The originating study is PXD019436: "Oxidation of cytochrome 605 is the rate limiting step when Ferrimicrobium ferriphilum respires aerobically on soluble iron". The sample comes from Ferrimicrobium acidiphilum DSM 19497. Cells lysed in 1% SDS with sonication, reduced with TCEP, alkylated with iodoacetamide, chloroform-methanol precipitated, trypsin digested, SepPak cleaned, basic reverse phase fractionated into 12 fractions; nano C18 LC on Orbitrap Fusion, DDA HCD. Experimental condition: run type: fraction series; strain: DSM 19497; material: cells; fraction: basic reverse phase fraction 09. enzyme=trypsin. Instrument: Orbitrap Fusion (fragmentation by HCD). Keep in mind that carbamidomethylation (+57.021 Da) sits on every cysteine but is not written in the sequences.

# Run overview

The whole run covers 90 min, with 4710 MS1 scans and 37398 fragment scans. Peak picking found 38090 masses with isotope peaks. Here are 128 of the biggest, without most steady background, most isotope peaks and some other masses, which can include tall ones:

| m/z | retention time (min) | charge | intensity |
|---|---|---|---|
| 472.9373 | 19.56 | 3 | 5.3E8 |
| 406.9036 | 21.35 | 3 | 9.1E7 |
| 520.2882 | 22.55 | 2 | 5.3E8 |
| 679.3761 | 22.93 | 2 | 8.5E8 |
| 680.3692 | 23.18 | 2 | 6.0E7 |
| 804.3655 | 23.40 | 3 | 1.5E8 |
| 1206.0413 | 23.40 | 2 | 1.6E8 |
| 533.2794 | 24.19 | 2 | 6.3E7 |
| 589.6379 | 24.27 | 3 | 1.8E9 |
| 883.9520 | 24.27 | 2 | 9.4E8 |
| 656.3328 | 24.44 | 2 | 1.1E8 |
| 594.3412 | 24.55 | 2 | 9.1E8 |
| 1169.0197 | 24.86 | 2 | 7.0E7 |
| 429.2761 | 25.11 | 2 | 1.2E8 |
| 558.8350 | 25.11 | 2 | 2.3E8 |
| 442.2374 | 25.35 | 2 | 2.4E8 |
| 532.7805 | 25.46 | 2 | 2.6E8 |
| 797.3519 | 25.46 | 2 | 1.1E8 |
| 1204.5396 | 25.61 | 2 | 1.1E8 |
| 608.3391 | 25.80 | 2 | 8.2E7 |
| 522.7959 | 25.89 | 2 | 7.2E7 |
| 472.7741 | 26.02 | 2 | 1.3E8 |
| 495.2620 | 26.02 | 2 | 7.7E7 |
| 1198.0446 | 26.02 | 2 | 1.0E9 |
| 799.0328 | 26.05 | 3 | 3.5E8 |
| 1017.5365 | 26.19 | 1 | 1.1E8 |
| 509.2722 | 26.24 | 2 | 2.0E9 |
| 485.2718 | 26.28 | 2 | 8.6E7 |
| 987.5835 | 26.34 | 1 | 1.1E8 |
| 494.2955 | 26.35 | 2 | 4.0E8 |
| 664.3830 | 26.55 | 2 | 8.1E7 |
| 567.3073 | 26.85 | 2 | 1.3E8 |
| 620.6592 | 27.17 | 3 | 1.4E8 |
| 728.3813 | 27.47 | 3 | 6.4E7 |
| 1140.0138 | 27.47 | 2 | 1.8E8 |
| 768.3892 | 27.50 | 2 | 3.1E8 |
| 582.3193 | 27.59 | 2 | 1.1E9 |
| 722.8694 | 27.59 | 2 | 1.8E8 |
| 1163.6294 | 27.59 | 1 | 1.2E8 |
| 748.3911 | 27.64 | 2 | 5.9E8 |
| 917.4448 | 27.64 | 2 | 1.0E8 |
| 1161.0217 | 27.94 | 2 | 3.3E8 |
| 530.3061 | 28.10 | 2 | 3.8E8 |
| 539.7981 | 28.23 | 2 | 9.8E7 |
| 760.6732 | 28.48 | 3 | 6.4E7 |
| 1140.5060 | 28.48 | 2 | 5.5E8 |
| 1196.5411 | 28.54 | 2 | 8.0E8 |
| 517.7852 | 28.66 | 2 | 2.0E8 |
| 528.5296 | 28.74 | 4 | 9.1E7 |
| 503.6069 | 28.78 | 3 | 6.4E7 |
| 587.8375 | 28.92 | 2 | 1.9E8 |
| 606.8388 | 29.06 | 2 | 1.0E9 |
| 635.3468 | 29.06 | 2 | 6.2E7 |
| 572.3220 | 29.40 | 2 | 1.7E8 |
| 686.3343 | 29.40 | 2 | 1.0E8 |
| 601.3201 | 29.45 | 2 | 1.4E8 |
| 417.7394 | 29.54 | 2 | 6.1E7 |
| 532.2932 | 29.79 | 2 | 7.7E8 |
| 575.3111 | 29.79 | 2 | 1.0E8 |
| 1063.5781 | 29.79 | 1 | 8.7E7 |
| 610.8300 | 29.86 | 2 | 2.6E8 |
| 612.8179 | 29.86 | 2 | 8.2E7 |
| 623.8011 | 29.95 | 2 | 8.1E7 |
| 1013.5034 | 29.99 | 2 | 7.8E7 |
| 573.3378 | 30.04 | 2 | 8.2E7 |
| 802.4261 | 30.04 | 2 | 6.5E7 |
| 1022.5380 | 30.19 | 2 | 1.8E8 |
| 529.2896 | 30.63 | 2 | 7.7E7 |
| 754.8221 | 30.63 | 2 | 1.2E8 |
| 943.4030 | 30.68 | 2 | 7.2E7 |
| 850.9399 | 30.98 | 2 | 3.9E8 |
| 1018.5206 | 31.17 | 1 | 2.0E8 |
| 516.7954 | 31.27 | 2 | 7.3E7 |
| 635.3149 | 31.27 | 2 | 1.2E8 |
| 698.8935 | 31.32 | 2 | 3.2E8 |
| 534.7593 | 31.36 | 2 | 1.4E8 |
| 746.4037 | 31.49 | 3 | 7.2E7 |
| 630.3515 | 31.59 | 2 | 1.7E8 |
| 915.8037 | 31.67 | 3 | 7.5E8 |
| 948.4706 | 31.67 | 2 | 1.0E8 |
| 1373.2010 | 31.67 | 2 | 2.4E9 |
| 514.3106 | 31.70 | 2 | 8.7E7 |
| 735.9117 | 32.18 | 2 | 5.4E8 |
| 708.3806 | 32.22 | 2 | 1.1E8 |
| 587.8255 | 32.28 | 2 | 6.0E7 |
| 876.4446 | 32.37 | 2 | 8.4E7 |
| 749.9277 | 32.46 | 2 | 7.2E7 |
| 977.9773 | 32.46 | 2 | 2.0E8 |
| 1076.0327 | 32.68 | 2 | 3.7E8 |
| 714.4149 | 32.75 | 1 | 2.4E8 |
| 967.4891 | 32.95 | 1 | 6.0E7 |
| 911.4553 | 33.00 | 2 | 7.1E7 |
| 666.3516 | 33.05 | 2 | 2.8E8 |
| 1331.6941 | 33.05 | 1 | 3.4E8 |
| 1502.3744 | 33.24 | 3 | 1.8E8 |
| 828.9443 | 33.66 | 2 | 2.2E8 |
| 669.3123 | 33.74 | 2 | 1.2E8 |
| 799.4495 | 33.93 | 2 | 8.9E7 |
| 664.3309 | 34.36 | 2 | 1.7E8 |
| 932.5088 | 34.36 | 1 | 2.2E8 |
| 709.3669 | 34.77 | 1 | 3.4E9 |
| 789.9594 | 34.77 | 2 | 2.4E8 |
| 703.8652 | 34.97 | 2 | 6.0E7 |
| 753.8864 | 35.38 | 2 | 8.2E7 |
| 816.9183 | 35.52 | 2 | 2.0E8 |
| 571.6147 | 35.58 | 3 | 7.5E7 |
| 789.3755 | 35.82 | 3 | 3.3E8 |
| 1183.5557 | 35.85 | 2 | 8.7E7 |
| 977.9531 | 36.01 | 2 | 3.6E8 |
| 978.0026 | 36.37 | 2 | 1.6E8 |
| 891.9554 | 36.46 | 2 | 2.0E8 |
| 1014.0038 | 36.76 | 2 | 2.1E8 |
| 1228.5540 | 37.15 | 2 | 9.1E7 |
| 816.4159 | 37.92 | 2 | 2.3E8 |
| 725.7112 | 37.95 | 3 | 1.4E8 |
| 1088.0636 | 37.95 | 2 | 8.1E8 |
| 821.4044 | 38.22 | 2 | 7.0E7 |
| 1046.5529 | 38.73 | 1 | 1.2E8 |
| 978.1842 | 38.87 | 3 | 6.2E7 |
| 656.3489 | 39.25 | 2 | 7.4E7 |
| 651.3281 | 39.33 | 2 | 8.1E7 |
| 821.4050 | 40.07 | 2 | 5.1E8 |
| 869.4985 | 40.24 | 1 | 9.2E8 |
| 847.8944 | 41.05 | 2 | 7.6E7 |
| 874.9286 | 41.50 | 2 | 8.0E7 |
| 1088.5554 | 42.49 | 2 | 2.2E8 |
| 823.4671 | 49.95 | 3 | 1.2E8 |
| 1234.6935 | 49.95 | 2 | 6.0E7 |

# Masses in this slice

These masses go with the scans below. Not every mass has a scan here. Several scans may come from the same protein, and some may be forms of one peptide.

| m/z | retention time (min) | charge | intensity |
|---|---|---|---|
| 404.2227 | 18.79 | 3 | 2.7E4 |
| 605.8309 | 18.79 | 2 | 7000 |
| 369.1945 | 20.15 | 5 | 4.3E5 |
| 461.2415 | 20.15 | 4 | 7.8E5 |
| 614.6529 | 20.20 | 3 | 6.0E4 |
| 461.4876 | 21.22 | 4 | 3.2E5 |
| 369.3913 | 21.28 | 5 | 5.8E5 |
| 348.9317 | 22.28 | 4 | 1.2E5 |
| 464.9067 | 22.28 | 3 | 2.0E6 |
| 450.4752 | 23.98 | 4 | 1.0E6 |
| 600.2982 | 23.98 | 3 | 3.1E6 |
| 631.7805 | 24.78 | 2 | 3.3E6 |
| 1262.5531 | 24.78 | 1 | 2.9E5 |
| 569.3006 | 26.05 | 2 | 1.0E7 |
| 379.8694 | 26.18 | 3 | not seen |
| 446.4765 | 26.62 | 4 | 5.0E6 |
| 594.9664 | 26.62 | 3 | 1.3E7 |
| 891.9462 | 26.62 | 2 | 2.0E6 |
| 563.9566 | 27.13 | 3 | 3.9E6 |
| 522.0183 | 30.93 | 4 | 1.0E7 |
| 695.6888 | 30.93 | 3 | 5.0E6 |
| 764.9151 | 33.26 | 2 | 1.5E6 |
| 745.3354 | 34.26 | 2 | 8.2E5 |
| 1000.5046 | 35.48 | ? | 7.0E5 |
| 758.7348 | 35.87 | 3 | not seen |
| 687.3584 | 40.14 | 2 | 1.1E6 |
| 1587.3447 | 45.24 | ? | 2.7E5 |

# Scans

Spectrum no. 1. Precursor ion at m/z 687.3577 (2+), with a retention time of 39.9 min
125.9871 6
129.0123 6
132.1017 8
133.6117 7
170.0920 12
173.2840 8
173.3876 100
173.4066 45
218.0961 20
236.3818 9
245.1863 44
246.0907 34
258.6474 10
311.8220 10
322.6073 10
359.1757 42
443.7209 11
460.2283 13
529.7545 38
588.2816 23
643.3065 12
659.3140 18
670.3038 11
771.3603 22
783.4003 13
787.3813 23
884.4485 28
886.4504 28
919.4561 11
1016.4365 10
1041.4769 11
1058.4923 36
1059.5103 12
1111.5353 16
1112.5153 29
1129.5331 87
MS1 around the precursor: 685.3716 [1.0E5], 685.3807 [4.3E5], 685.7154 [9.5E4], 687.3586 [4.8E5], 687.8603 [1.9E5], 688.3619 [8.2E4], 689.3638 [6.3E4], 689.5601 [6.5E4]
What it could be: {"NMITGAAQVDGAIL": "firm, 99%"}
Peak annotations:
- 132.1017: y1
- 245.1863: y2
- 246.0907: b2
- 359.1757: b3
- 460.2283: b4
- 588.2816: b6
- 659.3140: b7
- 787.3813: b8
- 886.4504: b9
- 1058.4923: b11
- 1129.5331: b12
- 1041.4769: b11-NH3
- 1111.5353: b12-H2O
- 1112.5153: b12-NH3
- 218.0961: a2

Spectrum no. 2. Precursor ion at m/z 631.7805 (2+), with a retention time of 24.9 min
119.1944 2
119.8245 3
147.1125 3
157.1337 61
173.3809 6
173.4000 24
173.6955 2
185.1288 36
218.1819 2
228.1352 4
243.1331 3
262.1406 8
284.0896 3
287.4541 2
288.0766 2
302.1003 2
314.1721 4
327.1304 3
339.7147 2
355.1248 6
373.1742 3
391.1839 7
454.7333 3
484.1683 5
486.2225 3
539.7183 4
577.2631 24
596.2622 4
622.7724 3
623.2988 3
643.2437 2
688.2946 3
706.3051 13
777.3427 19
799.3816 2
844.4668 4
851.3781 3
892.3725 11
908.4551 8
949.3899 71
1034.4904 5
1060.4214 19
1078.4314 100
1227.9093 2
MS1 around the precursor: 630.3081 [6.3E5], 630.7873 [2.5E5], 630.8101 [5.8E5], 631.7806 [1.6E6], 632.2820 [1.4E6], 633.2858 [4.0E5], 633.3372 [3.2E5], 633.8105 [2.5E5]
What it could be: {"ALEGDAEWEN[Deamidated]K": "firm, 99%"}
Peak annotations:
- 147.1125: y1
- 262.1406: y2
- 391.1839: y3
- 577.2631: y4
- 706.3051: y5
- 777.3427: y6
- 892.3725: y7
- 949.3899: y8
- 1078.4314: y9
- 539.7183: y9++
- 596.2622: y10++
- 185.1288: b2
- 314.1721: b3
- 486.2225: b5
- 373.1742: y3-H2O
- 688.2946: y5-H2O
- 1060.4214: y9-H2O
- 157.1337: a2
- 622.7724: prec-H2O++
- 243.1331: int LE
- 284.0896: int EGD-H2O
- 302.1003: int EGD

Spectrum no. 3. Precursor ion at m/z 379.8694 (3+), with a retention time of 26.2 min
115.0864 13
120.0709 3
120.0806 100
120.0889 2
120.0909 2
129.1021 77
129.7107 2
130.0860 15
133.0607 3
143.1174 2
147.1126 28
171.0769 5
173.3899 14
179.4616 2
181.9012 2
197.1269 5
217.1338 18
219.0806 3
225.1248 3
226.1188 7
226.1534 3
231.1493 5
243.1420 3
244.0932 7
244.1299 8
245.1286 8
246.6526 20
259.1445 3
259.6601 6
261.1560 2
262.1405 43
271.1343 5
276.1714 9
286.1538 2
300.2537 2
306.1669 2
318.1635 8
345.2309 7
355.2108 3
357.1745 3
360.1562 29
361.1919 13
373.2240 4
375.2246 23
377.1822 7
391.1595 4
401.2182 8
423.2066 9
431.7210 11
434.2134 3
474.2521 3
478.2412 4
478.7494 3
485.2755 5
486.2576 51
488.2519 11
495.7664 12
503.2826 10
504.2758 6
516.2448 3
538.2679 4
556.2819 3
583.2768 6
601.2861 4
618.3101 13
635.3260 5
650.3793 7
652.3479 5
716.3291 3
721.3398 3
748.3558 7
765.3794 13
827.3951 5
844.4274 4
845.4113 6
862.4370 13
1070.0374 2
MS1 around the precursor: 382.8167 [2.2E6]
What it could be: {"FKPFDQIDK": "firm, 99%"}
Peak annotations:
- 147.1126: y1
- 262.1405: y2
- 375.2246: y3
- 503.2826: y4
- 618.3101: y5
- 765.3794: y6
- 862.4370: y7
- 431.7210: y7++
- 495.7664: y8++
- 276.1714: b2
- 373.2240: b3
- 635.3260: b5
- 318.1635: b5++
- 129.1021: y1-H2O
- 130.0860: y1-NH3
- 244.1299: y2-H2O
- 485.2755: y4-H2O
- 486.2576: y4-NH3
- 243.1420: y4-H2O++
- 601.2861: y5-NH3
- 748.3558: y6-NH3
- 844.4274: y7-H2O
- 845.4113: y7-NH3
- 423.2066: y7-NH3++
- 259.1445: b2-NH3
- 355.2108: b3-H2O
- 345.2309: a3
- 217.1338: int PF-CO
- 226.1534: int KP
- 244.0932: int DQ
- 245.1286: int PF
- 360.1562: int PFD
- 391.1595: int FDQ
- 488.2519: int KPFD
- 716.3291: int PFDQID
- 120.0806: imm. F

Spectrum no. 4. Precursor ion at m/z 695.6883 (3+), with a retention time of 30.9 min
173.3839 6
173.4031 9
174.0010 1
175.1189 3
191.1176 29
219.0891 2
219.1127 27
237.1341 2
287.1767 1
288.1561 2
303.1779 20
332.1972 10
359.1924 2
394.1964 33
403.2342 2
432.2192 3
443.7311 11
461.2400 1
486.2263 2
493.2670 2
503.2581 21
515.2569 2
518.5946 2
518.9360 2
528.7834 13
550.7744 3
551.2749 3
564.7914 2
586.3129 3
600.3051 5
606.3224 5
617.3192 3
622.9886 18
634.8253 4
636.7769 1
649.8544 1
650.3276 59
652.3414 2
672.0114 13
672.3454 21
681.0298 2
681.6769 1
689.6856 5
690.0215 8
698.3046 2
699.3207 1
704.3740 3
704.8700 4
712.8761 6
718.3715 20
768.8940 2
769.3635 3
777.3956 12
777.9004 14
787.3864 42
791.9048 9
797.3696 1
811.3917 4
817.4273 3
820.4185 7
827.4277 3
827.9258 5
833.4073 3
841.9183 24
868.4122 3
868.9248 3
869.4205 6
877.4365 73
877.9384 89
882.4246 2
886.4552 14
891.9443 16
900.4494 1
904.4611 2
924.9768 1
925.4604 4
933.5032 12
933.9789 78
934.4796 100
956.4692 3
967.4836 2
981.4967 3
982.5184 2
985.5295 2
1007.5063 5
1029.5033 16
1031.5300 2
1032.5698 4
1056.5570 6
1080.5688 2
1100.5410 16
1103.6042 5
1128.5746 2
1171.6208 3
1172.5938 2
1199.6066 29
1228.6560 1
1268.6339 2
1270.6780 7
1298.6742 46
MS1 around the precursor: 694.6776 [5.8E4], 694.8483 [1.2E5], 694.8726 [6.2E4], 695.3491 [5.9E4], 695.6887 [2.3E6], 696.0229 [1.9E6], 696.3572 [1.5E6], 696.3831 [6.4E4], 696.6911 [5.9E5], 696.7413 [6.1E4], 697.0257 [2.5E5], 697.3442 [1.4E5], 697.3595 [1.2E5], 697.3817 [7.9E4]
What it could be: {"AFLAEERPDAVVHFAEQR": "firm, 99%"}
Peak annotations:
- 175.1189: y1
- 303.1779: y2
- 432.2192: y3
- 503.2581: y4
- 650.3276: y5
- 787.3864: y6
- 394.1964: y6++
- 886.4552: y7
- 443.7311: y7++
- 985.5295: y8
- 493.2670: y8++
- 1056.5570: y9
- 528.7834: y9++
- 1268.6339: y11
- 634.8253: y11++
- 712.8761: y12++
- 777.3956: y13++
- 841.9183: y14++
- 877.4365: y15++
- 933.9789: y16++
- 622.9886: y16+++
- 1007.5063: y17++
- 672.0114: y17+++
- 219.1127: b2
- 332.1972: b3
- 403.2342: b4
- 817.4273: b7
- 1029.5033: b9
- 515.2569: b9++
- 1100.5410: b10
- 550.7744: b10++
- 1199.6066: b11
- 600.3051: b11++
- 1298.6742: b12
- 718.3715: b13++
- 791.9048: b14++
- 827.4277: b15++
- 891.9443: b16++
- 486.2263: y4-NH3
- 869.4205: y7-NH3
- 833.4073: y14-NH3++
- 868.9248: y15-NH3++
- 924.9768: y16-H2O++
- 925.4604: y16-NH3++
- 191.1176: a2
- 1270.6780: a12
- 689.6856: prec-H2O+++
- 690.0215: prec-NH3+++
- 237.1341: int VH
- 461.2400: int FLAE
- 551.2749: b10++ isotope
- 672.3454: y17+++ isotope
- 777.9004: y13++ isotope
- 827.9258: b15++ isotope
- 877.9384: y15++ isotope
- 934.4796: y16++ isotope

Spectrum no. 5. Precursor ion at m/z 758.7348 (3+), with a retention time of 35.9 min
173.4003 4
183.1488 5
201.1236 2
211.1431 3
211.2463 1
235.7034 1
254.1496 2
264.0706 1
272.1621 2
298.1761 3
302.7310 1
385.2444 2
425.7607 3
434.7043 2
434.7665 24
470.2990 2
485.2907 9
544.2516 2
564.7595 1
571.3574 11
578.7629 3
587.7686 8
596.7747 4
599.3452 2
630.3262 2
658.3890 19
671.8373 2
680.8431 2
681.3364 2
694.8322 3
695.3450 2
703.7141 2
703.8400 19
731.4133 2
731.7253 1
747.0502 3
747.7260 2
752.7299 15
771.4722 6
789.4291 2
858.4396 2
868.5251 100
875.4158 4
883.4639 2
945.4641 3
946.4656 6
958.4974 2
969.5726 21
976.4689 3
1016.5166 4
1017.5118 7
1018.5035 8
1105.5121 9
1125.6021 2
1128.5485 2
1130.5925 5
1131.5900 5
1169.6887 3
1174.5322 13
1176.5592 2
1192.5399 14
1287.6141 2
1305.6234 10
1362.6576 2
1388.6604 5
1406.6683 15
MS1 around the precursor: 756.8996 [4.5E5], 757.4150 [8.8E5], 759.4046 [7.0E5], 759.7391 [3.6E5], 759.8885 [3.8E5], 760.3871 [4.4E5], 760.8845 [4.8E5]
What it could be: {"KIDIEM[Oxidation]ETESLTPISPLSVR": "firm, 99%"}
Peak annotations:
- 571.3574: y5
- 658.3890: y6
- 771.4722: y7
- 868.5251: y8
- 434.7665: y8++
- 969.5726: y9
- 485.2907: y9++
- 1169.6887: y11
- 470.2990: b4
- 599.3452: b5
- 875.4158: b7
- 976.4689: b8
- 1105.5121: b9
- 1192.5399: b10
- 596.7747: b10++
- 1305.6234: b11
- 1406.6683: b12
- 703.8400: b12++
- 425.7607: y8-H2O++
- 544.2516: b9-H2O++
- 1128.5485: b10-CH4SO
- 1174.5322: b10-H2O
- 587.7686: b10-H2O++
- 1287.6141: b11-H2O
- 1388.6604: b12-H2O
- 694.8322: b12-H2O++
- 752.7299: prec-H2O+++
- 183.1488: int PI-CO
- 201.1236: int SL
- 211.1431: int PI
- 298.1761: int PIS

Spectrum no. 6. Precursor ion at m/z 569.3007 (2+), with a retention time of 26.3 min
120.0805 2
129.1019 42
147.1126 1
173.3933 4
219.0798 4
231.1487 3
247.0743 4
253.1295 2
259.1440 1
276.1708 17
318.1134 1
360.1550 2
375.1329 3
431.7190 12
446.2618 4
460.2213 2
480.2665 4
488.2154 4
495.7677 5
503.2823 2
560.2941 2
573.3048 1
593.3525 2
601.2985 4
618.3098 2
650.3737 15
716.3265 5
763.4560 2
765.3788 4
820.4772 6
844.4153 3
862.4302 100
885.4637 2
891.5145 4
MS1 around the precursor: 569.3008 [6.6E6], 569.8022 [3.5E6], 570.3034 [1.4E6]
The same neutral mass as scan 3, in a different charge state and at about the same time. Recurring here: scan 3's b2, y1, y4, y5, y6, y7, y7++ and y8++.
What it could be: {"FKPFDQIDK": "firm, 99%"}
Peak annotations:
- 147.1126: y1
- 503.2823: y4
- 618.3098: y5
- 765.3788: y6
- 862.4302: y7
- 431.7190: y7++
- 495.7677: y8++
- 276.1708: b2
- 129.1019: y1-H2O
- 844.4153: y7-H2O
- 259.1440: b2-NH3
- 560.2941: prec-H2O++
- 360.1550: int PFD
- 488.2154: int PFDQ
- 601.2985: int PFDQI
- 716.3265: int PFDQID
- 120.0805: imm. F

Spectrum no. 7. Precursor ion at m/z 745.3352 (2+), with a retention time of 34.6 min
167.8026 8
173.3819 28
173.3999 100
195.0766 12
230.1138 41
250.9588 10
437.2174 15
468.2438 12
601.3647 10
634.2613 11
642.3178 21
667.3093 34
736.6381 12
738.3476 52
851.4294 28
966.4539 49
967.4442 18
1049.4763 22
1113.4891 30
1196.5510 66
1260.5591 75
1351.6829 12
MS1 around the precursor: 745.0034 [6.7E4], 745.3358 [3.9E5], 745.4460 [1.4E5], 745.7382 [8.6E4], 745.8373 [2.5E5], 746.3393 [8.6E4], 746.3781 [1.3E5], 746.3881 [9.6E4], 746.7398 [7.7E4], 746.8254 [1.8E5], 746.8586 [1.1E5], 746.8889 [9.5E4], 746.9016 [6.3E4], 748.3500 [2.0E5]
What it could be: {"TQFM[Oxidation]DLATEFDR": "firm, 99%"}
Peak annotations:
- 437.2174: y3
- 667.3093: y5
- 738.3476: y6
- 851.4294: y7
- 966.4539: y8
- 1113.4891: y9
- 1260.5591: y10
- 230.1138: b2

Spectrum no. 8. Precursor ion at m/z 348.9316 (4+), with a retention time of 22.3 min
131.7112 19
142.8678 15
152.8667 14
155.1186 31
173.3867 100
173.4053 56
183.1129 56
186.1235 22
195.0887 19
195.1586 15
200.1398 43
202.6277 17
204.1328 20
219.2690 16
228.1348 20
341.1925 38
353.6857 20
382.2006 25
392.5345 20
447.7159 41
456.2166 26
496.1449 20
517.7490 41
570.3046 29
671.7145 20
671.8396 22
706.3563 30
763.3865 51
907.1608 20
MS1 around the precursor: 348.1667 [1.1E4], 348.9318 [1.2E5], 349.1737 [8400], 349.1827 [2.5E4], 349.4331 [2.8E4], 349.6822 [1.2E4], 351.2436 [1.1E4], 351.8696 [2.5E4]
What it could be: {"LNIGTMGHIDHGK": "firm, 99%"}
Peak annotations:
- 204.1328: y2
- 341.1925: y3
- 456.2166: y4
- 706.3563: y6
- 353.6857: y6++
- 763.3865: y7
- 382.2006: y7++
- 447.7159: y8++
- 228.1348: b2
- 186.1235: y2-H2O
- 517.7490: b10-H2O++
- 200.1398: a2
- 195.0887: int GH

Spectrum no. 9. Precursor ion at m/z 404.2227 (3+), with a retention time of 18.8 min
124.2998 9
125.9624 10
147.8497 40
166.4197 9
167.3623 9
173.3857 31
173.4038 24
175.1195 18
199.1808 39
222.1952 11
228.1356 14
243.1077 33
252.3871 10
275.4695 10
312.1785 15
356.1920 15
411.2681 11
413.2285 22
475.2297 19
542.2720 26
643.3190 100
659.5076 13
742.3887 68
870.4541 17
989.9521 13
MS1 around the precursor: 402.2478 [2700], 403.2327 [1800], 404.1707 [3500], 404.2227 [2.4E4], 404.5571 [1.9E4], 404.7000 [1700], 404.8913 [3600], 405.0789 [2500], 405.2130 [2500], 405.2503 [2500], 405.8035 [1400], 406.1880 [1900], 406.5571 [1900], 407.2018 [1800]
What it could be: {"ILNQVTETHR": "firm, 98%"}
Peak annotations:
- 175.1195: y1
- 312.1785: y2
- 413.2285: y3
- 542.2720: y4
- 643.3190: y5
- 742.3887: y6
- 870.4541: y7
- 199.1808: a2
- 228.1356: int LN
- 356.1920: int LNQ

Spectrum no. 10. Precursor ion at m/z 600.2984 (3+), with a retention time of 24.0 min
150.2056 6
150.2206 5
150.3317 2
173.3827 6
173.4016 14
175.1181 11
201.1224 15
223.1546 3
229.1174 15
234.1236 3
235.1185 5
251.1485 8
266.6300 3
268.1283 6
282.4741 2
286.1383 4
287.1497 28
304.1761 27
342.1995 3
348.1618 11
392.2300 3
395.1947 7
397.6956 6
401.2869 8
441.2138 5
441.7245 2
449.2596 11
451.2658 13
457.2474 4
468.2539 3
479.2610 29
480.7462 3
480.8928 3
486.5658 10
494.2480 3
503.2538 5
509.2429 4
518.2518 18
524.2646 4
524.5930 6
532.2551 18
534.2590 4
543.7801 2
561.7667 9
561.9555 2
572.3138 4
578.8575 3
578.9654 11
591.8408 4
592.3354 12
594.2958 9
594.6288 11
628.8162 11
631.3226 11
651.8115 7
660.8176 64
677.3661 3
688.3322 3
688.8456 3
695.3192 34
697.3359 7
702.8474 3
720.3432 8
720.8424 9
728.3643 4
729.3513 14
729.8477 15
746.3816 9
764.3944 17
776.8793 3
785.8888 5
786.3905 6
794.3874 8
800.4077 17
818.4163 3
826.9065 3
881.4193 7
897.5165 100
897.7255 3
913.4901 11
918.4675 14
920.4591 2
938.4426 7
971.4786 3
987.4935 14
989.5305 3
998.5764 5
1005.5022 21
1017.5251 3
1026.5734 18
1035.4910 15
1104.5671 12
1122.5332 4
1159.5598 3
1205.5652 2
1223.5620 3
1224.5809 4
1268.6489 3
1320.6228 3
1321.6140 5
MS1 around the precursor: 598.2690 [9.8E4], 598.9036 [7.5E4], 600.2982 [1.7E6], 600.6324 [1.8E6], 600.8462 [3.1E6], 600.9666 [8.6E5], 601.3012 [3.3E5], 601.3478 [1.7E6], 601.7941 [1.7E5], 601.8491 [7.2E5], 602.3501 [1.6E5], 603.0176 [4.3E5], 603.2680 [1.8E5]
What it could be: {"DILHPTSPGSVYHM[Oxidation]TK": "firm, 99%"}
Peak annotations:
- 395.1947: y3
- 532.2551: y4
- 266.6300: y4++
- 695.3192: y5
- 348.1618: y5++
- 794.3874: y6
- 397.6956: y6++
- 881.4193: y7
- 441.2138: y7++
- 938.4426: y8
- 1035.4910: y9
- 518.2518: y9++
- 1122.5332: y10
- 561.7667: y10++
- 1223.5620: y11
- 1320.6228: y12
- 660.8176: y12++
- 729.3513: y13++
- 486.5658: y13+++
- 785.8888: y14++
- 524.2646: y14+++
- 561.9555: y15+++
- 229.1174: b2
- 342.1995: b3
- 479.2610: b4
- 677.3661: b6
- 764.3944: b7
- 918.4675: b9
- 1005.5022: b10
- 503.2538: b10++
- 1104.5671: b11
- 702.8474: b13++
- 468.2539: y4-CH4SO
- 631.3226: y5-CH4SO
- 509.2429: y9-H2O++
- 1205.5652: y11-H2O
- 628.8162: y12-CH4SO++
- 651.8115: y12-H2O++
- 720.3432: y13-H2O++
- 720.8424: y13-NH3++
- 776.8793: y14-H2O++
- 746.3816: b7-H2O
- 987.4935: b10-H2O
- 494.2480: b10-H2O++
- 543.7801: b11-H2O++
- 201.1224: a2
- 451.2658: a4
- 578.9654: prec-CH4SO+++
- 594.2958: prec-H2O+++
- 594.6288: prec-NH3+++
- 223.1546: int LH-CO
- 235.1185: int HP
- 251.1485: int LH
- 268.1283: int PTS-H2O
- 286.1383: int PTS
- 729.8477: y13++ isotope
- 786.3905: y14++ isotope
Probably mixed in: FRPAAAGEIIR (2+), giving y1 175.1181, b2 304.1761, y3 401.2869, b8 800.4077, y9 897.5165, b9 913.4901, b10 1026.5734

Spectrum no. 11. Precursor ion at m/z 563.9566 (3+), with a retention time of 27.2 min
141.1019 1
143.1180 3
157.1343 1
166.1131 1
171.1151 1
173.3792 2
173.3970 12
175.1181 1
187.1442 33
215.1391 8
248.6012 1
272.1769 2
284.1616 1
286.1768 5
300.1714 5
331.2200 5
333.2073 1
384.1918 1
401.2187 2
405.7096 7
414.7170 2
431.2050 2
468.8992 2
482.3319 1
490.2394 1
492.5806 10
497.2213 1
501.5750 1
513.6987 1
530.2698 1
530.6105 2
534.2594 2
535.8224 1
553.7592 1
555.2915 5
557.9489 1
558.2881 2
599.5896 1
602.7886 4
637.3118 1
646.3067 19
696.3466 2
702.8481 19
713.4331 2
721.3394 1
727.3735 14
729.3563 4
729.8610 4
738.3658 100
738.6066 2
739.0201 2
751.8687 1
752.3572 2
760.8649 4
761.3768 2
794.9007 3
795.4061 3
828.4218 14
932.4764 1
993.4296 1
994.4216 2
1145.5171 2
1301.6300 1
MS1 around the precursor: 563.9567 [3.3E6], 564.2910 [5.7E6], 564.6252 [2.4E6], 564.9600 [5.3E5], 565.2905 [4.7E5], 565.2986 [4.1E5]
What it could be: {"TIAISHVEYETDRR": "firm, 99%"}
Peak annotations:
- 175.1181: y1
- 331.2200: y2
- 166.1131: y2++
- 534.2594: y8++
- 602.7886: y9++
- 646.3067: y10++
- 702.8481: y11++
- 468.8992: y11+++
- 738.3658: y12++
- 492.5806: y12+++
- 794.9007: y13++
- 215.1391: b2
- 286.1768: b3
- 530.2698: y4-NH3
- 729.3563: y12-H2O++
- 729.8610: y12-NH3++
- 187.1442: a2
- 557.9489: prec-H2O+++
- 558.2881: prec-NH3+++
- 795.4061: y13++ isotope

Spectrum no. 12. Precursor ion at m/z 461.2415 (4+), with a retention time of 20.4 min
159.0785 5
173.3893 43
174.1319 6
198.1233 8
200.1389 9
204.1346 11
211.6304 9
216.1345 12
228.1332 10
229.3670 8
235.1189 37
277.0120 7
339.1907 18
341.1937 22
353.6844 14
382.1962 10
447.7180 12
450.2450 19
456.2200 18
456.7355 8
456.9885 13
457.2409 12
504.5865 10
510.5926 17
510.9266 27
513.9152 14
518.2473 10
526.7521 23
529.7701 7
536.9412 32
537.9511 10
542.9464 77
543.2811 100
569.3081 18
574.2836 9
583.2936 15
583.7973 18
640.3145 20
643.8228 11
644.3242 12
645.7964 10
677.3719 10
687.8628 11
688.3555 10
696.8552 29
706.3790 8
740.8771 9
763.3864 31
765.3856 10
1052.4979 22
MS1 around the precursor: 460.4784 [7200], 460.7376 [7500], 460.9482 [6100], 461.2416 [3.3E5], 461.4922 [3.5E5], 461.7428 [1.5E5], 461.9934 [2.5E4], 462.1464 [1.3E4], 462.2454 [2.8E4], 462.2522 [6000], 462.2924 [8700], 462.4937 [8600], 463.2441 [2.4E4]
Against scan 8, the neutral mass is about 449.24 Da heavier. Recurring here: scan 8's y2, y3, y4, y6++, y7, y7++ and y8++. Moved by the same mass: that scan's b2 to 677.3719 (b6 here).
What it could be: {"SKPHLNIGTMGHIDHGK": "firm, 99%"}
Peak annotations:
- 204.1346: y2
- 341.1937: y3
- 456.2200: y4
- 569.3081: y5
- 353.6844: y6++
- 763.3864: y7
- 382.1962: y7++
- 447.7180: y8++
- 1052.4979: y10
- 526.7521: y10++
- 583.2936: y11++
- 640.3145: y12++
- 696.8552: y13++
- 765.3856: y14++
- 510.5926: y14+++
- 542.9464: y15+++
- 216.1345: b2
- 450.2450: b4
- 677.3719: b6
- 339.1907: b6++
- 688.3555: y6-H2O
- 574.2836: y11-H2O++
- 198.1233: b2-H2O
- 456.7355: prec-H2O++++
- 456.9885: prec-NH3++++
- 159.0785: int GT
- 200.1389: int LN-CO
- 228.1332: int LN
- 235.1189: int PH
- 457.2409: prec-NH3++++ isotope
- 510.9266: y14+++ isotope
- 543.2811: y15+++ isotope
- 583.7973: y11++ isotope

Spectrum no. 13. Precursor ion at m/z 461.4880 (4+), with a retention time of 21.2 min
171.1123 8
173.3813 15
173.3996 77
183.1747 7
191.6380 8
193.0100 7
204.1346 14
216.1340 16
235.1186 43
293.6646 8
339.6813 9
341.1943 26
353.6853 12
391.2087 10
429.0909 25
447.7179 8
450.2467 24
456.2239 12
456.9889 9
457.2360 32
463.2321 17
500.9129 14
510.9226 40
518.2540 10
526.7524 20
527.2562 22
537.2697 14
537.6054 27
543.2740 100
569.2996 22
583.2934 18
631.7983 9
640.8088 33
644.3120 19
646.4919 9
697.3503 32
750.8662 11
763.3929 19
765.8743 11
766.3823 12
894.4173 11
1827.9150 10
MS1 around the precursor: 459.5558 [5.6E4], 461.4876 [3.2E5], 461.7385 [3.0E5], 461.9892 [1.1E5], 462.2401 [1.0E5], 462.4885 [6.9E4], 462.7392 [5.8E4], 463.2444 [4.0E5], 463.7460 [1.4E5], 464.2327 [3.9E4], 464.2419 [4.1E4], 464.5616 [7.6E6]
Relative to scan 12, this peptide measures about 0.99 Da heavier. Shared peaks include that scan's y3, y4, y5, y6++, y7, y8++, y10++ and y11++. Moved by the same mass, divided by the ion's charge: that scan's b6++ to 339.6813, y12++ to 640.8088, y13++ to 697.3503, y14++ to 765.8743, y14+++ to 510.9226.
What it could be: {"SKPHLN[Deamidated]IGTMGHIDHGK": "firm, 99%"}
Peak annotations:
- 204.1346: y2
- 341.1943: y3
- 456.2239: y4
- 569.2996: y5
- 353.6853: y6++
- 763.3929: y7
- 894.4173: y8
- 447.7179: y8++
- 526.7524: y10++
- 583.2934: y11++
- 640.8088: y12++
- 697.3503: y13++
- 765.8743: y14++
- 510.9226: y14+++
- 543.2740: y15+++
- 216.1340: b2
- 450.2467: b4
- 339.6813: b6++
- 631.7983: y12-H2O++
- 456.9889: prec-H2O++++
- 457.2360: prec-NH3++++
- 171.1123: int IG
- 235.1186: int PH
- 463.2321: int PHLN[Deamidated]
- 527.2562: y10++ isotope
- 766.3823: y14++ isotope

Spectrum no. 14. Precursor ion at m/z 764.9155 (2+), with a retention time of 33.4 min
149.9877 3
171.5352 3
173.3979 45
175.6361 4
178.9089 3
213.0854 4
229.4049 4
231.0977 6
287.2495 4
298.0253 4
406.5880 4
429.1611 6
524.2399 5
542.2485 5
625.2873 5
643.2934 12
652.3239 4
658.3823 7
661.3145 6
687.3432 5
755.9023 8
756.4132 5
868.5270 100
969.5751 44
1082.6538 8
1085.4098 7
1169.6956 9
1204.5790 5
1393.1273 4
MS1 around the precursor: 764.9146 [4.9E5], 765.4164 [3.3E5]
Relative to scan 5, this peptide measures about 745.37 Da lighter. Recurring here: scan 5's y6, y8, y9 and y11. Shifted by that mass: scan 5's b8 to 231.0977 (b2 here), b12 to 661.3145 (b6 here).
What it could be: {"ETESLTPISPLSVR": "good, 90%"}
Peak annotations:
- 658.3823: y6
- 868.5270: y8
- 969.5751: y9
- 1082.6538: y10
- 1169.6956: y11
- 231.0977: b2
- 661.3145: b6
- 213.0854: b2-H2O
- 429.1611: b4-H2O
- 542.2485: b5-H2O
- 643.2934: b6-H2O
- 755.9023: prec-H2O++
- 756.4132: prec-NH3++

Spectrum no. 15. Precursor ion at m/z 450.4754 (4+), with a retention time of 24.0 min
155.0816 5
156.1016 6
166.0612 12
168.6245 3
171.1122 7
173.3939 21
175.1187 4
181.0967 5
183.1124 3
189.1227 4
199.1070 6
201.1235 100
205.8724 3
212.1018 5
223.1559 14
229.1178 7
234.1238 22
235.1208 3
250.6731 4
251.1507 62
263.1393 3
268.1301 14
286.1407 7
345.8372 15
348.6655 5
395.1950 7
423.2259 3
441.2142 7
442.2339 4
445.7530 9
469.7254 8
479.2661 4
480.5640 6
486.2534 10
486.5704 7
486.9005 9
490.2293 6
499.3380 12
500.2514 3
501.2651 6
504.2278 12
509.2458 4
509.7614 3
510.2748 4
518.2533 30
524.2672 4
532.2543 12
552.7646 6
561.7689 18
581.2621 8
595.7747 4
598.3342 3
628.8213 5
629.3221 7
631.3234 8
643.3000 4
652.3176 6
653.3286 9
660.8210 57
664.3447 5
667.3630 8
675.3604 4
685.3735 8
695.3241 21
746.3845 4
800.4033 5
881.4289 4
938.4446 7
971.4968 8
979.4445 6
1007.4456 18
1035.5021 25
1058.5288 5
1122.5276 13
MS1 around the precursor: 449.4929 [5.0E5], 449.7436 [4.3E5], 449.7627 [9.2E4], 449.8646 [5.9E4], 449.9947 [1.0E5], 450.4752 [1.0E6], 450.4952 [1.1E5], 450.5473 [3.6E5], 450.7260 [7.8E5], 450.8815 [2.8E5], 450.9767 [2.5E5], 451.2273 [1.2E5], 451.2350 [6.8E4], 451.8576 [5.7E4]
The same neutral mass as scan 10, in a different charge state and at about the same time. The peaks in common include scan 10's y8, y9, y9++, y10, y10++, y12++, y13+++ and y14+++.
What it could be: {"DILHPTSPGSVYHM[Oxidation]TK": "firm, 99%"}
Peak annotations:
- 395.1950: y3
- 532.2543: y4
- 695.3241: y5
- 881.4289: y7
- 441.2142: y7++
- 938.4446: y8
- 469.7254: y8++
- 1035.5021: y9
- 518.2533: y9++
- 345.8372: y9+++
- 1122.5276: y10
- 561.7689: y10++
- 660.8210: y12++
- 486.5704: y13+++
- 524.2672: y14+++
- 229.1178: b2
- 479.2661: b4
- 631.3234: y5-CH4SO
- 971.4968: y9-CH4SO
- 486.2534: y9-CH4SO++
- 509.2458: y9-H2O++
- 1058.5288: y10-CH4SO
- 552.7646: y10-H2O++
- 628.8213: y12-CH4SO++
- 652.3176: y12-NH3++
- 746.3845: b7-H2O
- 201.1235: a2
- 155.0816: int PG
- 171.1122: int PT-CO
- 181.0967: int PT-H2O
- 199.1070: int PT
- 223.1559: int LH-CO
- 235.1208: int HP
- 251.1507: int LH
- 263.1393: int VY
- 268.1301: int PTS-H2O
- 286.1407: int PTS
- 486.9005: y13+++ isotope
- 629.3221: y12-CH4SO++ isotope

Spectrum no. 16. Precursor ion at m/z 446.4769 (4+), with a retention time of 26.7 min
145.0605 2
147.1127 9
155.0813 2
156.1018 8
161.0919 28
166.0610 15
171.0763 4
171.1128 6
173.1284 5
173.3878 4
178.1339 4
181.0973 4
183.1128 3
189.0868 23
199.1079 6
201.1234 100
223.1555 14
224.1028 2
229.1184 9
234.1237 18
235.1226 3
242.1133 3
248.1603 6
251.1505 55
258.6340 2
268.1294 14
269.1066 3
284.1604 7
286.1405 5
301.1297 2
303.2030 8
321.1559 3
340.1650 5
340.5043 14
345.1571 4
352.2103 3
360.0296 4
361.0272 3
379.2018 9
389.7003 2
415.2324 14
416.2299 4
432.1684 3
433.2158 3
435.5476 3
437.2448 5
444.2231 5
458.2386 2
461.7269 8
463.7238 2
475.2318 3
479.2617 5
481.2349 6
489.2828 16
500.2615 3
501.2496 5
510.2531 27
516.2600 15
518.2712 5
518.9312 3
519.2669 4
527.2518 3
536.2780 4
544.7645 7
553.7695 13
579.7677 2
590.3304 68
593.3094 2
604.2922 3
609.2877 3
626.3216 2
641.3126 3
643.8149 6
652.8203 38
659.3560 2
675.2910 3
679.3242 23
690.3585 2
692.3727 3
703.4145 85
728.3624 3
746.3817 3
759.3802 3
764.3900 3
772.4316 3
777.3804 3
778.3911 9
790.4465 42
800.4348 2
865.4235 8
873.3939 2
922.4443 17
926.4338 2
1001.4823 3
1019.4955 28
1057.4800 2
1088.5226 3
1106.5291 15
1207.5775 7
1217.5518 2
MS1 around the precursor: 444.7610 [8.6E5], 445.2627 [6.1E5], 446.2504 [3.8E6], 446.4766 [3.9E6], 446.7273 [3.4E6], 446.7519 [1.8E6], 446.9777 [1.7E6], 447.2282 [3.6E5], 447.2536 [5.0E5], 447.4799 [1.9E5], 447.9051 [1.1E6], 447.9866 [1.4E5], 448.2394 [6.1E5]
Compared with scan 15, the neutral mass is about 15.99 Da lighter. The peaks in common include that scan's b2 and b4. Moved by the same mass, divided by the ion's charge: scan 15's y3 to 379.2018, y4 to 516.2600, y5 to 679.3242, y7 to 865.4235, y7++ to 433.2158.
What it could be: {"DILHPTSPGSVYHMTK": "firm, 99%"}
Peak annotations:
- 147.1127: y1
- 248.1603: y2
- 379.2018: y3
- 516.2600: y4
- 258.6340: y4++
- 679.3242: y5
- 340.1650: y5++
- 778.3911: y6
- 389.7003: y6++
- 865.4235: y7
- 433.2158: y7++
- 922.4443: y8
- 461.7269: y8++
- 1019.4955: y9
- 510.2531: y9++
- 340.5043: y9+++
- 1106.5291: y10
- 553.7695: y10++
- 1207.5775: y11
- 604.2922: y11++
- 652.8203: y12++
- 435.5476: y12+++
- 481.2349: y13+++
- 518.9312: y14+++
- 229.1184: b2
- 479.2617: b4
- 764.3900: b7
- 181.0973: y3-H2O++
- 1001.4823: y9-H2O
- 501.2496: y9-H2O++
- 1088.5226: y10-H2O
- 544.7645: y10-H2O++
- 643.8149: y12-H2O++
- 659.3560: b6-H2O
- 746.3817: b7-H2O
- 201.1234: a2
- 145.0605: int GS
- 155.0813: int PG
- 161.0919: int TS-CO
- 171.0763: int TS-H2O
- 171.1128: int PT-CO
- 189.0868: int TS
- 199.1079: int PT
- 223.1555: int LH-CO
- 224.1028: int SPG-H2O
- 242.1133: int SPG
- 251.1505: int LH
- 268.1294: int PTS-H2O
- 269.1066: int HM
- 286.1405: int PTS
- 301.1297: int YH
- 432.1684: int YHM
- 519.2669: y14+++ isotope

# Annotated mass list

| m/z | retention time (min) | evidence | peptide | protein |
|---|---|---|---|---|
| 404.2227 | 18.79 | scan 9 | ILNQVTETHR | NAD dependent epimerase/dehydratase family protein (A0A0D8FYD1) |
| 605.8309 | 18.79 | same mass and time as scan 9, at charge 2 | ILNQVTETHR | NAD dependent epimerase/dehydratase family protein (A0A0D8FYD1) |
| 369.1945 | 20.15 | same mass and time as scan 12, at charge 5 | SKPHLNIGTMGHIDHGK | tuf |
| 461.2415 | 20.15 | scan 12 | SKPHLNIGTMGHIDHGK | tuf |
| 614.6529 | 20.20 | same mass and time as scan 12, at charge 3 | SKPHLNIGTMGHIDHGK | tuf |
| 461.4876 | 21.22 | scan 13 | SKPHLN[Deamidated]IGTMGHIDHGK | tuf |
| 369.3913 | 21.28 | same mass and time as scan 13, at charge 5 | SKPHLN[Deamidated]IGTMGHIDHGK | tuf |
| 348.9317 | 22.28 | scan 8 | LNIGTMGHIDHGK | tuf |
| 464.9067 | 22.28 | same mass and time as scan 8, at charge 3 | LNIGTMGHIDHGK | tuf |
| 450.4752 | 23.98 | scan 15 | DILHPTSPGSVYHM[Oxidation]TK | NAD dependent epimerase/dehydratase family protein (A0A0D8FYD1) |
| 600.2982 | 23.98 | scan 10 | DILHPTSPGSVYHM[Oxidation]TK | NAD dependent epimerase/dehydratase family protein (A0A0D8FYD1) |
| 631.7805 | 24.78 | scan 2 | ALEGDAEWEN[Deamidated]K | tuf |
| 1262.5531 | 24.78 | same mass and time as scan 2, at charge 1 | ALEGDAEWEN[Deamidated]K | tuf |
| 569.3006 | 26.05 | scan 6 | FKPFDQIDK | tuf |
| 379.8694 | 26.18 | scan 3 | FKPFDQIDK | tuf |
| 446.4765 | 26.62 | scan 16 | DILHPTSPGSVYHMTK | NAD dependent epimerase/dehydratase family protein (A0A0D8FYD1) |
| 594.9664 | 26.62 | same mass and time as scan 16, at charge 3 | DILHPTSPGSVYHMTK | NAD dependent epimerase/dehydratase family protein (A0A0D8FYD1) |
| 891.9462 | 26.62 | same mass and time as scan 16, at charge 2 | DILHPTSPGSVYHMTK | NAD dependent epimerase/dehydratase family protein (A0A0D8FYD1) |
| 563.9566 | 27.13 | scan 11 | TIAISHVEYETDRR | tuf |
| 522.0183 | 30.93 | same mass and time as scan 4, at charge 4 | AFLAEERPDAVVHFAEQR | NAD dependent epimerase/dehydratase family protein (A0A0D8FYD1) |
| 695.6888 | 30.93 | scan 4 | AFLAEERPDAVVHFAEQR | NAD dependent epimerase/dehydratase family protein (A0A0D8FYD1) |
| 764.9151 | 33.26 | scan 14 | ETESLTPISPLSVR | NAD dependent epimerase/dehydratase family protein (A0A0D8FYD1) |
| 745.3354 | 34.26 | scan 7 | TQFM[Oxidation]DLATEFDR | NAD dependent epimerase/dehydratase family protein (A0A0D8FYD1) |
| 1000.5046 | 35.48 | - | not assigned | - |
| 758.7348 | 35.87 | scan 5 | KIDIEM[Oxidation]ETESLTPISPLSVR | NAD dependent epimerase/dehydratase family protein (A0A0D8FYD1) |
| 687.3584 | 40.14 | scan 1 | NMITGAAQVDGAIL | tuf |
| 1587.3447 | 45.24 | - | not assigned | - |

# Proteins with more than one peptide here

- Scans 1, 2, 3, 6, 8, 11, 12 and 13: 6 peptides of Elongation factor Tu (tuf, A0A0D8FWX0). These scans cover residues 9-25, 45-53, 63-76, 92-105 and 179-189 of its 395 residues.
- Scans 4, 5, 7, 9, 10, 14, 15 and 16: 6 peptides of NAD dependent epimerase/dehydratase family protein (FEAC_10160, A0A0D8FYD1). These scans cover residues 10-29, 43-54, 57-74, 151-166 and 271-280 of its 365 residues.